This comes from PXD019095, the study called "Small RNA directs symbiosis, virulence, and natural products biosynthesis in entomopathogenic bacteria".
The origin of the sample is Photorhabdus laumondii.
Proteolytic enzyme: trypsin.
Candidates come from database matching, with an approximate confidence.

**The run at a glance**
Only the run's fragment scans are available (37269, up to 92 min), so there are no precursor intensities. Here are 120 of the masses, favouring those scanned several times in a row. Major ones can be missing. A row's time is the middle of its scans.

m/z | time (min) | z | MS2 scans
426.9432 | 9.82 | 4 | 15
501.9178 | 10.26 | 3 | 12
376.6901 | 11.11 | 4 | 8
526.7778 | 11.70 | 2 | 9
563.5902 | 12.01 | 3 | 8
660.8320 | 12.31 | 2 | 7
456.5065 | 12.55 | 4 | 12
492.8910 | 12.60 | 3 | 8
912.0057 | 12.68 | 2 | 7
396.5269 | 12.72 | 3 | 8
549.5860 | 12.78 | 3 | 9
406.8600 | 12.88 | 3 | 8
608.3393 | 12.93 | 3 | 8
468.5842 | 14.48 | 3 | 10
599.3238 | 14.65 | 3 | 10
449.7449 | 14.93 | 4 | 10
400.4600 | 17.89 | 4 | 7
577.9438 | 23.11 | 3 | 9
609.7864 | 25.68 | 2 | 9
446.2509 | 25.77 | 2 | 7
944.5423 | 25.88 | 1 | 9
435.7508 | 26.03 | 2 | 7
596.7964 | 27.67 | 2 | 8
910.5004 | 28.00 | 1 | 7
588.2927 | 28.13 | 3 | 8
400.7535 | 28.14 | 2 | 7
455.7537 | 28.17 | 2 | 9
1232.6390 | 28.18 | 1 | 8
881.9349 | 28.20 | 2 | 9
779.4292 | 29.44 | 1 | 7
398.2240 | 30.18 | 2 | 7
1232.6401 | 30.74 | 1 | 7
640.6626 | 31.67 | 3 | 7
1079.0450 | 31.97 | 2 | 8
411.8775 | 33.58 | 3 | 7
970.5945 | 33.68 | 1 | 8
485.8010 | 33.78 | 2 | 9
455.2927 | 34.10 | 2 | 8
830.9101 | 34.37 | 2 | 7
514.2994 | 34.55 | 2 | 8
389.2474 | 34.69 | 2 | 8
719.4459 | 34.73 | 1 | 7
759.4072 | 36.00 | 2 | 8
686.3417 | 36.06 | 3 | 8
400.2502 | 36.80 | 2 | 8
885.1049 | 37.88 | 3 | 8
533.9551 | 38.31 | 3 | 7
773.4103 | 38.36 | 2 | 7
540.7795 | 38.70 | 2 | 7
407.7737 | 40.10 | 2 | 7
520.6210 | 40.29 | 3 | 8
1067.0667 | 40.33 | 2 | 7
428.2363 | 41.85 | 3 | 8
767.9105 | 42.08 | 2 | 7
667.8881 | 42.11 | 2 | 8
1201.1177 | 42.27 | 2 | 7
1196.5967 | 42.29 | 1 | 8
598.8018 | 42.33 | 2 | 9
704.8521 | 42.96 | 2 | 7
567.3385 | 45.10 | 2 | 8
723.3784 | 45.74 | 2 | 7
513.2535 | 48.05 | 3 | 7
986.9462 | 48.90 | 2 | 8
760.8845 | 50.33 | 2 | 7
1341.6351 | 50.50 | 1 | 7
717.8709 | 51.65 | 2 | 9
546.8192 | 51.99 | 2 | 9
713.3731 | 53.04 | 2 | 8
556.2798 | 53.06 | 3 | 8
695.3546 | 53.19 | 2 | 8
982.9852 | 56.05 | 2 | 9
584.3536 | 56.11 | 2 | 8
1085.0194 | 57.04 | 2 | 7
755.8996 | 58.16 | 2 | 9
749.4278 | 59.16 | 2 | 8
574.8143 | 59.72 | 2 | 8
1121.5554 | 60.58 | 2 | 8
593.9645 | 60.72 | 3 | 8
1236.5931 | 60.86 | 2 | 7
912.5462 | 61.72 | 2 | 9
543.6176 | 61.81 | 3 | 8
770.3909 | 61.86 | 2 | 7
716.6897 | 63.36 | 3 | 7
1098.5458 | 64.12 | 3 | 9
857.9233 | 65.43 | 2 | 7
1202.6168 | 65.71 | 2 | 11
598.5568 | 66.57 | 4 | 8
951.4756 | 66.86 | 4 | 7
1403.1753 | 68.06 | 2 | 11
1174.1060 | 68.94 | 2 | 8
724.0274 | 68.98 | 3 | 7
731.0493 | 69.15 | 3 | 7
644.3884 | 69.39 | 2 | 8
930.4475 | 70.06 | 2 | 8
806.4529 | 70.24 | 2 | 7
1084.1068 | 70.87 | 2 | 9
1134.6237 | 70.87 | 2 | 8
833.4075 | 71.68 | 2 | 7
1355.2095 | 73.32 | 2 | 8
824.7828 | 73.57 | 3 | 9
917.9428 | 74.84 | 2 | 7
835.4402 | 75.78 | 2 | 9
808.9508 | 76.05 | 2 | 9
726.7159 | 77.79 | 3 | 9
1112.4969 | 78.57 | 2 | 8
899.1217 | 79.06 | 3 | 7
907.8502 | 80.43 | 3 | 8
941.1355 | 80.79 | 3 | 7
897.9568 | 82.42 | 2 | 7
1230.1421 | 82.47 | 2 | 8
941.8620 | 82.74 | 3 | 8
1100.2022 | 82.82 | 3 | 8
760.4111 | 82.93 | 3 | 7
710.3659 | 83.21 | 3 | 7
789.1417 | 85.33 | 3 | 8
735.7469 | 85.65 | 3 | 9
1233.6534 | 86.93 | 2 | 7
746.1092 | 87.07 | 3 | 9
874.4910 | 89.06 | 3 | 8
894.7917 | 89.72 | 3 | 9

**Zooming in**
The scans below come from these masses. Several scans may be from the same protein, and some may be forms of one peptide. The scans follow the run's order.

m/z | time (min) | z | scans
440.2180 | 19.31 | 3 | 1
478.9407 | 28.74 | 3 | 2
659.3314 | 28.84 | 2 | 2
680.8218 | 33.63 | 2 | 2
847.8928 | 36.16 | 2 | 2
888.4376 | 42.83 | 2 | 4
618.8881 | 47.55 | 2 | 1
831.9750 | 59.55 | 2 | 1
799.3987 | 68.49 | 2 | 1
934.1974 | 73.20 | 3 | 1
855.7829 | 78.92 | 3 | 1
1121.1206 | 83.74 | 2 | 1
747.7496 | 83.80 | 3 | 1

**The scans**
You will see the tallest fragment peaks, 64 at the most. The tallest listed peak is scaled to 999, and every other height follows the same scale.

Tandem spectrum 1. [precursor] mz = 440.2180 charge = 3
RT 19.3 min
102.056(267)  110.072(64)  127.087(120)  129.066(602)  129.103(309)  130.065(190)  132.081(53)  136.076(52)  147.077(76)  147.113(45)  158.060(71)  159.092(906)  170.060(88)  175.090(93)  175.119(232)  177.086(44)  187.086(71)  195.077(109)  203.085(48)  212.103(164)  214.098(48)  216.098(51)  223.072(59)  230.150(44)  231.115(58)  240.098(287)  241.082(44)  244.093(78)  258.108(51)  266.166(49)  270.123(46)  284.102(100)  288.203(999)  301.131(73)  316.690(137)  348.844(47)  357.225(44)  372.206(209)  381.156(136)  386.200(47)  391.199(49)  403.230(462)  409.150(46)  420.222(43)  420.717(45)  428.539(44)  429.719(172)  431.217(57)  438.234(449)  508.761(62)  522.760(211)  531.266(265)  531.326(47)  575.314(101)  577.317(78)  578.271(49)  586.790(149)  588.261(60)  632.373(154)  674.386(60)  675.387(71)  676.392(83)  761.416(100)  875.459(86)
Best candidate: EQWNETKN(deam)LR
Confidence: very high
Ions assigned: 102.056: a1 | 159.092: W immonium | 175.119: y1 | 216.098: int(NE-CO) | 230.150: int(TK) | 240.098: b2-H2O | 241.082: b2-NH3 | 244.093: int(NE) | 258.108: b2 | 266.166: y4++ | 288.203: y2 | 301.131: int(WN) | 316.690: y5++ | 372.206: y6-H2O++ | 386.200: y3-NH3 | 403.230: y3 | 429.719: y7-NH3++ | 438.234: y7++ | 522.760: y8-NH3++ | 531.326: y4 | 586.790: y9-NH3++ | 632.373: y5 | 761.416: y6 | 875.459: y7

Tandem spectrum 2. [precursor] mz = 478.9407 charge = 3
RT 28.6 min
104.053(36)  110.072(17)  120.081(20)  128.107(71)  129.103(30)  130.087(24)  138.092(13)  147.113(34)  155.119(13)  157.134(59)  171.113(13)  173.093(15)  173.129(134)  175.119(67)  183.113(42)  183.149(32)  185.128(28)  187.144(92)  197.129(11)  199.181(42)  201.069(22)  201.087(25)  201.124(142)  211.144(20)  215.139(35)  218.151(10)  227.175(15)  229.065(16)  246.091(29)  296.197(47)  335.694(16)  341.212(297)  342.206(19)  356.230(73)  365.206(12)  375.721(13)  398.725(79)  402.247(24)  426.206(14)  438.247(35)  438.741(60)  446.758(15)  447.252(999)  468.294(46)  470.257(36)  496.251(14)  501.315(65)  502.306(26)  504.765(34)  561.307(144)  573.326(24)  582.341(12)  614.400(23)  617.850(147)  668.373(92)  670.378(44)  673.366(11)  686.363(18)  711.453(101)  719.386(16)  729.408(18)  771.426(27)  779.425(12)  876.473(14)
Best candidate: unknown

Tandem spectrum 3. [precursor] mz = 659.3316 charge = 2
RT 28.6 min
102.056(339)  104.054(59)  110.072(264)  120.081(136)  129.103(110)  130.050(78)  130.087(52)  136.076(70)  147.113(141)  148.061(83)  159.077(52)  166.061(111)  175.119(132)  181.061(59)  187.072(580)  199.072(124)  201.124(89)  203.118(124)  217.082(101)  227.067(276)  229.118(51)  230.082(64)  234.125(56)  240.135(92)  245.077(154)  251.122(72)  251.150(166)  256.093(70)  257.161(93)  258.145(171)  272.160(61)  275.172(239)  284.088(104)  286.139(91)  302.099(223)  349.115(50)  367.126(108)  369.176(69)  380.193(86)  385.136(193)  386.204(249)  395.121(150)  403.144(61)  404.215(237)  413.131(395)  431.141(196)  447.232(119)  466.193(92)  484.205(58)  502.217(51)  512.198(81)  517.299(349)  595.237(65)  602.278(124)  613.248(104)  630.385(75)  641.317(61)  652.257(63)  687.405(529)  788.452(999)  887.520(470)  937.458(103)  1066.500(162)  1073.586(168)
Best candidate: SLRVNC(cam)PSEQK
Confidence: moderate
Ions assigned: 102.056: E immonium | 129.103: y1-H2O | 130.087: y1-NH3 | 147.113: y1 | 201.124: b2 | 257.161: y2-H2O | 258.145: y2-NH3 | 275.172: y2 | 286.139: y5-NH3++ | 386.204: y3-H2O | 404.215: y3

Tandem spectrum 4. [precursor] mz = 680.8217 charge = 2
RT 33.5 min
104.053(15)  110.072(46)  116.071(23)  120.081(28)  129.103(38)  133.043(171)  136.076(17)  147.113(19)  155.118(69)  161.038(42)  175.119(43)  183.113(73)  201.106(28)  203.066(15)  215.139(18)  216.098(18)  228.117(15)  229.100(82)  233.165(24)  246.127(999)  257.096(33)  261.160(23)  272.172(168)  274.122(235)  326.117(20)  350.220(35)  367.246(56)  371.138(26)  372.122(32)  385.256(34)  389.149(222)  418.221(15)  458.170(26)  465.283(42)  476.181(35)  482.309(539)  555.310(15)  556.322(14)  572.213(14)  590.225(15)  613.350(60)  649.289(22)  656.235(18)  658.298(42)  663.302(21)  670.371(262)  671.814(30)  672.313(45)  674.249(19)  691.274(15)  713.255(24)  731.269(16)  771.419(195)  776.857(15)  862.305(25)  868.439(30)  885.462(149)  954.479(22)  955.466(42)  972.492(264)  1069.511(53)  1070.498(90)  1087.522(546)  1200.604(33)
Best candidate: C(cam)LDSNTGMPIRP
Confidence: very high
Ions assigned: 104.053: M immonium | 116.071: y1 | 133.043: a1 | 201.106: int(MP-CO) | 203.066: int(DS) | 216.098: int(NT) | 229.100: int(MP) | 246.127: a2 | 272.172: y2 | 274.122: b2 | 367.246: y3-H2O | 371.138: b3-H2O | 385.256: y3 | 389.149: b3 | 458.170: b4-H2O | 465.283: y4-NH3 | 476.181: b4 | 482.309: y4 | 572.213: b5-H2O | 590.225: b5 | 613.350: y5 | 670.371: y6 | 671.814: prec-H2O++ | 672.313: prec-NH3++ | 674.249: b6-NH3 | 691.274: b6 | 731.269: b7-NH3 | 771.419: y7 | 862.305: b8-NH3 | 868.439: y8-NH3 | 885.462: y8 | 954.479: y9-H2O | 955.466: y9-NH3 | 972.492: y9 | 1069.511: y10-H2O | 1070.498: y10-NH3 | 1087.522: y10 | 1200.604: y11

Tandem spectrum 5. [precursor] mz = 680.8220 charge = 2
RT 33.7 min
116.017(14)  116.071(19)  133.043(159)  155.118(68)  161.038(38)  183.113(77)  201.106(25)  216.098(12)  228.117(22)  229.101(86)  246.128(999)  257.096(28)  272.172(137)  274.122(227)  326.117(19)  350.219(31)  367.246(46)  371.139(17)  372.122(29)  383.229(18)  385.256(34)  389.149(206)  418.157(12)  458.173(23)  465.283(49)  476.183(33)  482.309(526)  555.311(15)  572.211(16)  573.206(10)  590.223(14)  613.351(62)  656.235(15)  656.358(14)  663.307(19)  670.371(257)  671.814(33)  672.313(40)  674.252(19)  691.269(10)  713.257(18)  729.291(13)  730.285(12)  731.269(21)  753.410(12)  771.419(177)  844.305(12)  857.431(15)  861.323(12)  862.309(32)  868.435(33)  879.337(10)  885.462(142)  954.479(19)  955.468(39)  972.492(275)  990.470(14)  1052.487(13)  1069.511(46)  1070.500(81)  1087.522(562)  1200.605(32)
Same precursor as scan 4 and at about the same time. Recurring here: scan 4's y4, y5, y6, y7, y8, y9, y10 and y11.
Best candidate: C(cam)LDSNTGMPIRP
Confidence: very high
Ions assigned: 116.071: y1 | 133.043: a1 | 201.106: int(MP-CO) | 216.098: int(NT) | 229.101: int(MP) | 246.128: a2 | 272.172: y2 | 274.122: b2 | 367.246: y3-H2O | 371.139: b3-H2O | 385.256: y3 | 389.149: b3 | 418.157: int(DSNT) | 458.173: b4-H2O | 465.283: y4-NH3 | 476.183: b4 | 482.309: y4 | 572.211: b5-H2O | 573.206: b5-H2O M+1 | 590.223: b5 | 613.351: y5 | 670.371: y6 | 671.814: prec-H2O++ | 672.313: prec-NH3++ | 674.252: b6-NH3 | 691.269: b6 | 730.285: b7-H2O | 731.269: b7-NH3 | 753.410: y7-H2O | 771.419: y7 | 861.323: b8-H2O | 862.309: b8-NH3 | 868.435: y8-NH3 | 879.337: b8 | 885.462: y8 | 954.479: y9-H2O | 955.468: y9-NH3 | 972.492: y9 | 1069.511: y10-H2O | 1070.500: y10-NH3 | 1087.522: y10 | 1200.605: y11

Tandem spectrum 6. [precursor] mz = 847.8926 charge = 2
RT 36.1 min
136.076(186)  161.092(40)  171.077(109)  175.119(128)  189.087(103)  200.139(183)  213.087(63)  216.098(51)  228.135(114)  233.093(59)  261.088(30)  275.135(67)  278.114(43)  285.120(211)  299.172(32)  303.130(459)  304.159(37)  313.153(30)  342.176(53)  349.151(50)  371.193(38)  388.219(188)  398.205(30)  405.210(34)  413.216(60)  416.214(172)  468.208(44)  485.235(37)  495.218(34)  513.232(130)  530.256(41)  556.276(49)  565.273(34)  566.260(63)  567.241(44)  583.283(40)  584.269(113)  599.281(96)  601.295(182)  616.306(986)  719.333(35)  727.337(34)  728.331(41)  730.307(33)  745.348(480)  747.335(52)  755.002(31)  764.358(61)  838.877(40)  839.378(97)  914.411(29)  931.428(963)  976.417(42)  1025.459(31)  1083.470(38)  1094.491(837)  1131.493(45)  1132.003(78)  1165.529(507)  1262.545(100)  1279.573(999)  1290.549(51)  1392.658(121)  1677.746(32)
Best candidate: STNINAYWEPNTER
Confidence: very high
Ions assigned: 136.076: Y immonium | 161.092: a2 | 171.077: b2-H2O | 175.119: y1 | 189.087: b2 | 200.139: int(NI-CO) | 216.098: int(TN) | 228.135: int(NI) | 275.135: a3 | 285.120: b3-H2O | 299.172: int(INA) | 303.130: b3 | 304.159: y2 | 313.153: int(PNT) | 342.176: int(NIN) | 349.151: int(NAY) | 388.219: a4 | 398.205: b4-H2O | 405.210: y3 | 413.216: int(NINA) | 416.214: b4 | 513.232: b5-NH3 | 530.256: b5 | 584.269: b6-NH3 | 599.281: y5-NH3 | 601.295: b6 | 616.306: y5 | 727.337: y6-H2O | 745.348: y6 | 747.335: b7-NH3 | 764.358: b7 | 839.378: prec-NH3++ | 931.428: y7 | 1094.491: y8 | 1165.529: y9 | 1262.545: y10-NH3 | 1279.573: y10 | 1392.658: y11

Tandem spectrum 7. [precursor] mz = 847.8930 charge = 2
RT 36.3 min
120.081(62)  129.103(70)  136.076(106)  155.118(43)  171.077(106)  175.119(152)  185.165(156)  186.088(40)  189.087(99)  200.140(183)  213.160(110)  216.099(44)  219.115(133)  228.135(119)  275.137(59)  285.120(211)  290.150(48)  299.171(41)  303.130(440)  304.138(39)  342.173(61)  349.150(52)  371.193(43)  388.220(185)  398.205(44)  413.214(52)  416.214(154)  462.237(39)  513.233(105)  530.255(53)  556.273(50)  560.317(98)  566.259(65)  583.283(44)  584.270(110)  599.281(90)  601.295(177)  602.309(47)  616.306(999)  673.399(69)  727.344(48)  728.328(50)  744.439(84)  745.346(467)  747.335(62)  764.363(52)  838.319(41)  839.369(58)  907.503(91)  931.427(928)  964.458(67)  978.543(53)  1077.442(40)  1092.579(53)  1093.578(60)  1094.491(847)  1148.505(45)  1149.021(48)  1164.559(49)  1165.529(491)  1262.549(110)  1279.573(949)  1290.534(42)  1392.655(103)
Same precursor as scan 6 and at about the same time. Recurring here: scan 6's y1, y5, y6, y7, y8, y9, y10 and y11.
Best candidate: STNINAYWEPNTER
Confidence: very high
Ions assigned: 136.076: Y immonium | 171.077: b2-H2O | 175.119: y1 | 186.088: int(NA) | 189.087: b2 | 200.140: int(NI-CO) | 216.099: int(TN) | 228.135: int(NI) | 275.137: a3 | 285.120: b3-H2O | 299.171: int(INA) | 303.130: b3 | 304.138: b3 M+1 | 342.173: int(NIN) | 349.150: int(NAY) | 388.220: a4 | 398.205: b4-H2O | 413.214: int(NINA) | 416.214: b4 | 462.237: int(INAY) | 513.233: b5-NH3 | 530.255: b5 | 584.270: b6-NH3 | 599.281: y5-NH3 | 601.295: b6 | 616.306: y5 | 727.344: y6-H2O | 728.328: y6-NH3 | 745.346: y6 | 747.335: b7-NH3 | 764.363: b7 | 931.427: y7 | 1094.491: y8 | 1148.505: y9-NH3 | 1165.529: y9 | 1262.549: y10-NH3 | 1279.573: y10 | 1392.655: y11

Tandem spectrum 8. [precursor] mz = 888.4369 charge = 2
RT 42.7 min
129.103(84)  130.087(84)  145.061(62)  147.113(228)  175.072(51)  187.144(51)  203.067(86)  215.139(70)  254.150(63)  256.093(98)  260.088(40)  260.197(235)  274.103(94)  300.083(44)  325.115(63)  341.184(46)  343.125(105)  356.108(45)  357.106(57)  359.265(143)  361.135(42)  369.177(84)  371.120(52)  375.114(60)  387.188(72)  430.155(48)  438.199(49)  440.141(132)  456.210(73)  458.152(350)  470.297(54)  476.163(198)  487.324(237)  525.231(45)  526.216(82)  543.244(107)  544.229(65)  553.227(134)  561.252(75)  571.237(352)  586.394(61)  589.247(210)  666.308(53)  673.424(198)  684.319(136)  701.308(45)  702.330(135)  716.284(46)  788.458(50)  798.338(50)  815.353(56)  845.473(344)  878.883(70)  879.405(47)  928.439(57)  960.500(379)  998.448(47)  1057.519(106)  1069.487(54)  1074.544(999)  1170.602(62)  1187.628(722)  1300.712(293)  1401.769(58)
Best candidate: unassigned

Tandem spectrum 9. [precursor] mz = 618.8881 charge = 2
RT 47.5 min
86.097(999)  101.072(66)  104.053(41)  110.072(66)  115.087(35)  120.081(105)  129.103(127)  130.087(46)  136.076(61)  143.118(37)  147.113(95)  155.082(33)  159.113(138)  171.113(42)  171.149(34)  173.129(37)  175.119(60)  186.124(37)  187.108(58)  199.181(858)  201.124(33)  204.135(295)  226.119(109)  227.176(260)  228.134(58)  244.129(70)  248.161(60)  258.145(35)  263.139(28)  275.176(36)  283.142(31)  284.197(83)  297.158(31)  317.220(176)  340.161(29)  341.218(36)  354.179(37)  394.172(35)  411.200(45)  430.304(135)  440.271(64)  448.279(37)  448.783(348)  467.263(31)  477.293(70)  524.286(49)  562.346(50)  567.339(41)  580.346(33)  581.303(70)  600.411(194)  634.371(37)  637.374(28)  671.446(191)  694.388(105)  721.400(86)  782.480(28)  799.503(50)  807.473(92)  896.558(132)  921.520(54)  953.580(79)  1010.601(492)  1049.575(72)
Best candidate: LLGGPQAGIILGK
Confidence: very high
Ions assigned: 86.097: L/I immonium | 101.072: Q immonium | 129.103: y1-H2O | 130.087: y1-NH3 | 143.118: int(LG-CO) | 147.113: y1 | 155.082: int(GP) | 171.113: int(LG) | 186.124: y2-H2O | 187.108: y2-NH3 | 199.181: a2 | 204.135: y2 | 226.119: int(PQ) | 227.176: b2 | 228.134: int(LGG) | 283.142: int(GPQ) | 284.197: b3 | 297.158: int(PQA) | 317.220: y3 | 340.161: int(GGPQ) | 341.218: b4 | 354.179: int(GPQA) | 430.304: y4 | 440.271: y9-NH3++ | 448.783: y9++ | 467.263: int(PQAGI) | 477.293: y10++ | 562.346: y12++ | 580.346: int(PQAGII) | 600.411: y6 | 637.374: b7 | 671.446: y7 | 694.388: b8 | 782.480: y8-NH3 | 799.503: y8 | 807.473: b9 | 896.558: y9 | 953.580: y10 | 1010.601: y11

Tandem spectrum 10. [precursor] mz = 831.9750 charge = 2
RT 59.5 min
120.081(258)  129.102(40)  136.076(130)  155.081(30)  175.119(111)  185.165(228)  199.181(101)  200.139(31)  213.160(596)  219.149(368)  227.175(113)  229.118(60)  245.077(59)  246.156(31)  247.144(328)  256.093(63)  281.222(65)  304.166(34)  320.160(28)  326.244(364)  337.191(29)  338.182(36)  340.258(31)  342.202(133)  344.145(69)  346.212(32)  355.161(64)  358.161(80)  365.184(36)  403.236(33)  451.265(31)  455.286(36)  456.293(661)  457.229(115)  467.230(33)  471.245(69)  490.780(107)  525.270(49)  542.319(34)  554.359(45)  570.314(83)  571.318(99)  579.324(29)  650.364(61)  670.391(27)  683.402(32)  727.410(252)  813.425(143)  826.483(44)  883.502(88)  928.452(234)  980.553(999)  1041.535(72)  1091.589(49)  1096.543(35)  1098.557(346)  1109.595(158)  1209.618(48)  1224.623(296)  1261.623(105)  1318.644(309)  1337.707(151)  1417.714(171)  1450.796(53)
Best candidate: VLLLDEPGVGVDPIAR
Confidence: very high
Ions assigned: 155.081: int(PG) | 175.119: y1 | 185.165: a2 | 199.181: int(LL-CO) | 213.160: b2 | 227.175: int(LL) | 229.118: int(LD) | 245.077: int(DE) | 246.156: y2 | 326.244: b3 | 340.258: int(LLL) | 342.202: int(LLD) | 358.161: int(LDE) | 455.286: int(LLLD) | 456.293: y4 | 471.245: int(LLDE) | 490.780: y10++ | 525.270: int(PGVGVD) | 554.359: b5 | 571.318: y5 | 670.391: y6 | 683.402: b6 | 727.410: y7 | 826.483: y8 | 883.502: y9 | 980.553: y10 | 1091.589: y11-H2O | 1109.595: y11 | 1224.623: y12 | 1337.707: y13 | 1450.796: y14
Likely interfering peptide: FVVGYGIDYAQLYR (2+), giving 247.144: b2 | 338.182: y2 | 346.212: b3 | 403.236: b4 | 451.265: y3 | 579.324: y4 | 650.364: y5 | 813.425: y6 | 928.452: y7 | 1041.535: y8 | 1098.557: y9 | 1261.623: y10 | 1318.644: y11 | 1417.714: y12

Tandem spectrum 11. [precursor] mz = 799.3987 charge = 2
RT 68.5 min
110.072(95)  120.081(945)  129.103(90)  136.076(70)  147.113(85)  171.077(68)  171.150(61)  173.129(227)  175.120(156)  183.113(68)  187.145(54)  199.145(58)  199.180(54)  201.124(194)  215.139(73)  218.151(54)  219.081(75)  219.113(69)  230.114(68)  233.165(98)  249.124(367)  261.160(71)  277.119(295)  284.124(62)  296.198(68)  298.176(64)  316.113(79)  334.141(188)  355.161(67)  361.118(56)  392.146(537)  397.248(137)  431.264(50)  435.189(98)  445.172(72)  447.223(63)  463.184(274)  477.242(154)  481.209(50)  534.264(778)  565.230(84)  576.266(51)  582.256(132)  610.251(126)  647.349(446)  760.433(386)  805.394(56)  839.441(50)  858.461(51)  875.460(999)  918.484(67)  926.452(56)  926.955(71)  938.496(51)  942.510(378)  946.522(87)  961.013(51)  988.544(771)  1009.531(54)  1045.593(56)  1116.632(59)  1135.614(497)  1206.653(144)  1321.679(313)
Best candidate: FEDAFIDLLGGGSTR
Confidence: very high
Ions assigned: 120.081: F immonium | 175.120: y1 | 219.113: int(AF) | 233.165: int(FI-CO) | 249.124: a2 | 261.160: int(FI) | 277.119: b2 | 316.113: int(EDA) | 334.141: int(DAF) | 392.146: b3 | 435.189: a4 | 445.172: b4-H2O | 447.223: int(DAFI) | 463.184: b4 | 477.242: y5 | 534.264: y6 | 582.256: a5 | 610.251: b5 | 647.349: y7 | 760.433: y8 | 875.460: y9 | 988.544: y10 | 1135.614: y11 | 1206.653: y12 | 1321.679: y13

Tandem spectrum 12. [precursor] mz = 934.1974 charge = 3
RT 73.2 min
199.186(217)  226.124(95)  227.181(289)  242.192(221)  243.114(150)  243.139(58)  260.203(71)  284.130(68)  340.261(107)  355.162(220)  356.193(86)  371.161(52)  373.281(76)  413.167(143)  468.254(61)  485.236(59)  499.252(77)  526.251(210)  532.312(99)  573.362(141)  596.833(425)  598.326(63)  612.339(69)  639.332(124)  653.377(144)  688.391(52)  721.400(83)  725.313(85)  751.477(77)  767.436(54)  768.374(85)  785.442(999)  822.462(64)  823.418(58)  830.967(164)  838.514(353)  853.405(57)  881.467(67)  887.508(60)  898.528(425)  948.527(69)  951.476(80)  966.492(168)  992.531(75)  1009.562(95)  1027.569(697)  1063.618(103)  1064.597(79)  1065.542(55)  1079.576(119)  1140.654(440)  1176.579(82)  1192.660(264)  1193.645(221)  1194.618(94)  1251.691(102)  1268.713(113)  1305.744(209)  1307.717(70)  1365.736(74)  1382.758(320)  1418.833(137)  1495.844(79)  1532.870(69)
Best candidate: LILKPDASPQELLNQLELPDAEIIK
Confidence: very high
Ions assigned: 243.114: int(NQ) | 243.139: int(EL) | 284.130: int(PDA) | 340.261: b3 | 355.162: int(PQE) | 356.193: int(LNQ) | 371.161: int(PDAS) | 373.281: y3 | 413.167: int(PDAE) | 468.254: int(PQEL) | 485.236: int(NQLE) | 526.251: int(PDAEI) | 532.312: b10++ | 573.362: y5 | 596.833: b11++ | 639.332: int(PDAEII) | 653.377: b12++ | 688.391: y6 | 751.477: b7 | 767.436: y7-H2O | 785.442: y7 | 822.462: b15-NH3++ | 830.967: b15++ | 838.514: b8 | 887.508: b16++ | 898.528: y8 | 1009.562: y9-H2O | 1027.569: y9 | 1063.618: b10 | 1140.654: y10 | 1192.660: b11 | 1193.645: b11 M+1 | 1251.691: y11-NH3 | 1268.713: y11 | 1305.744: b12 | 1365.736: y12-NH3 | 1382.758: y12 | 1418.833: b13 | 1495.844: y13 | 1532.870: b14

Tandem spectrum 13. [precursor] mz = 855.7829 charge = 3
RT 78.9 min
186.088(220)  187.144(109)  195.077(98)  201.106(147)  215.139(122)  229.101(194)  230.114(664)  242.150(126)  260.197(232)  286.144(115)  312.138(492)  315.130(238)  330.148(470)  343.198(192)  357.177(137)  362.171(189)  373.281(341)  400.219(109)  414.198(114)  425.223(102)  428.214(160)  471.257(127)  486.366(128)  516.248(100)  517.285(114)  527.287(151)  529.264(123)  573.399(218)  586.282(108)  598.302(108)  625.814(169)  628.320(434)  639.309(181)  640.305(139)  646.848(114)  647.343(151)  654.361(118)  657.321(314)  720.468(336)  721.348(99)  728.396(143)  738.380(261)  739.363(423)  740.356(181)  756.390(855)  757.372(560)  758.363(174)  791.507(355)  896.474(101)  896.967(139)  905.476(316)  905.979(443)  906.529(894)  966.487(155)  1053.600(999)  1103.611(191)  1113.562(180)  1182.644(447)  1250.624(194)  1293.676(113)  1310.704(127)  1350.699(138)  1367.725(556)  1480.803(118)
Best candidate: no reliable match

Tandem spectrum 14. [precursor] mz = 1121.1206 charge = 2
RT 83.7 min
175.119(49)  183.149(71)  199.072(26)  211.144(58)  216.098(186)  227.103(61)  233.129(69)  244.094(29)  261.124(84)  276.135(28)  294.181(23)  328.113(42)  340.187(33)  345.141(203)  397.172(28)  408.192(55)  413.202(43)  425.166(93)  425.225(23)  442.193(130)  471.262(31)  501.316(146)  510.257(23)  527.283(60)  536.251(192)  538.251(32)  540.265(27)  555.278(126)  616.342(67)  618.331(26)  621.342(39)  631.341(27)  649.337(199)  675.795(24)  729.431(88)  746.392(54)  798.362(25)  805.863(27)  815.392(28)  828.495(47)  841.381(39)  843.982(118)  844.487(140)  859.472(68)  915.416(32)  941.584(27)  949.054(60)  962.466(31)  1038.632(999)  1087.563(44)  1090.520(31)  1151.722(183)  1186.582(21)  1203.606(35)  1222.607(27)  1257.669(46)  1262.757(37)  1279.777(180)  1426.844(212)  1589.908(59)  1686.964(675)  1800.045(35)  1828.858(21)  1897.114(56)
Best candidate: TNEPLPYFQIPLVIDNLVR
Confidence: very high
Ions assigned: 175.119: y1 | 183.149: int(PL-CO) | 199.072: b2-NH3 | 211.144: int(PL) | 216.098: b2 | 227.103: int(EP) | 233.129: int(PY-CO) | 244.094: int(NE) | 261.124: int(PY) | 276.135: int(FQ) | 328.113: b3-NH3 | 340.187: int(EPL) | 345.141: b3 | 408.192: int(PYF) | 425.166: b4-NH3 | 442.193: b4 | 471.262: int(PLPY) | 501.316: y4 | 527.283: a5 | 536.251: int(PYFQ) | 538.251: b5-NH3 | 555.278: b5 | 616.342: y5 | 618.331: int(PLPYF) | 649.337: int(PYFQI) | 729.431: y6 | 746.392: int(PLPYFQ) | 798.362: b7-NH3 | 815.392: b7 | 828.495: y7 | 843.982: y14++ | 844.487: y14++ M+1 | 941.584: y8 | 949.054: y16++ | 962.466: b8 | 1038.632: y9 | 1090.520: b9 | 1151.722: y10 | 1186.582: b10-NH3 | 1203.606: b10 | 1262.757: y11-NH3 | 1279.777: y11 | 1426.844: y12 | 1589.908: y13 | 1686.964: y14 | 1800.045: y15 | 1897.114: y16

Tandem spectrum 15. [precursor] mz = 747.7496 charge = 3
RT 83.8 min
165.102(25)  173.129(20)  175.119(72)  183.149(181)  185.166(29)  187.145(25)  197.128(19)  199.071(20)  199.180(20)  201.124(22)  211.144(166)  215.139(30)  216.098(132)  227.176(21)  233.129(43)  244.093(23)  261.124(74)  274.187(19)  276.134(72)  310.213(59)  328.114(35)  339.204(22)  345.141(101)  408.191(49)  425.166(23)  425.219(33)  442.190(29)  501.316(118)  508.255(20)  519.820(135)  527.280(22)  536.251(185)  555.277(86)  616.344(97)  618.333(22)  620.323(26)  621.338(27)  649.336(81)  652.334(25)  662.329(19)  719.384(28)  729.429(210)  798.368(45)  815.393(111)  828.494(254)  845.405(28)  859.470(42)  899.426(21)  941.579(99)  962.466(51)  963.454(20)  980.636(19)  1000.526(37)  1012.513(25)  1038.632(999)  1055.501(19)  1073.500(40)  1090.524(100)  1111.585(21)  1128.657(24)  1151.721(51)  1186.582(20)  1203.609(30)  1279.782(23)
Same neutral mass as scan 14, at another charge and at about the same time. Recurring here: scan 14's y4, y5, y6, y7, y8, y9, y10 and y11.
Best candidate: TNEPLPYFQIPLVIDNLVR
Confidence: very high
Ions assigned: 175.119: y1 | 183.149: int(PL-CO) | 199.071: b2-NH3 | 211.144: int(PL) | 216.098: b2 | 233.129: int(PY-CO) | 244.093: int(NE) | 261.124: int(PY) | 274.187: y2 | 276.134: int(FQ) | 310.213: int(PLV) | 328.114: b3-NH3 | 339.204: int(QIP) | 345.141: b3 | 408.191: int(PYF) | 425.166: b4-NH3 | 442.190: b4 | 501.316: y4 | 519.820: y9++ | 527.280: a5 | 536.251: int(PYFQ) | 555.277: b5 | 616.344: y5 | 618.333: int(PLPYF) | 649.336: int(PYFQI) | 652.334: b6 | 729.429: y6 | 798.368: b7-NH3 | 815.393: b7 | 828.494: y7 | 941.579: y8 | 962.466: b8 | 963.454: b8 M+1 | 1038.632: y9 | 1073.500: b9-NH3 | 1090.524: b9 | 1151.721: y10 | 1186.582: b10-NH3 | 1203.609: b10 | 1279.782: y11

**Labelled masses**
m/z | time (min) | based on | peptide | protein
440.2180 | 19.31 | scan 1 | EQWNETKN(deam)LR | plu2232
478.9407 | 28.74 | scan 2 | unknown | -
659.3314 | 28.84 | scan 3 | SLRVNC(cam)PSEQK (uncertain) | -
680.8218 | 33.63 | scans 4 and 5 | C(cam)LDSNTGMPIRP | plu2232
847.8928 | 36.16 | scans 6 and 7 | STNINAYWEPNTER | plu2232
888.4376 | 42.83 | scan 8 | unknown | -
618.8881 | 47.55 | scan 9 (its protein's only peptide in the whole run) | LLGGPQAGIILGK | selA (rests on one peptide)
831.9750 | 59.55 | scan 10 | VLLLDEPGVGVDPIAR | ATP-binding cassette domain-containing protein (A0A6L9JHD3)
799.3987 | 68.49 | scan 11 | FEDAFIDLLGGGSTR | ATP-binding cassette domain-containing protein (A0A6L9JHD3)
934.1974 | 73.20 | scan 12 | LILKPDASPQELLNQLELPDAEIIK | ATP-binding cassette domain-containing protein (A0A6L9JHD3)
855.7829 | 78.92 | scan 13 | unknown | -
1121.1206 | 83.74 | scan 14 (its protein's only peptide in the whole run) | TNEPLPYFQIPLVIDNLVR | Uncharacterized protein (A0A6L9JM99) (rests on one peptide)
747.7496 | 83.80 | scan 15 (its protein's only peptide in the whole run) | TNEPLPYFQIPLVIDNLVR | Uncharacterized protein (A0A6L9JM99) (rests on one peptide)

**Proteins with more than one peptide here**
- Scans 1, 4, 5, 6 and 7: 3 peptides of UPF0482 protein plu2232 (plu2232, Q7N4T5). These scans cover residues 59-68 and 95-120 of its 120 residues.
- Scans 10, 11 and 12: 3 peptides of ATP-binding cassette domain-containing protein (GPY51_00830, A0A6L9JHD3). These scans cover residues 161-176, 269-293 and 298-312 of its 579 residues.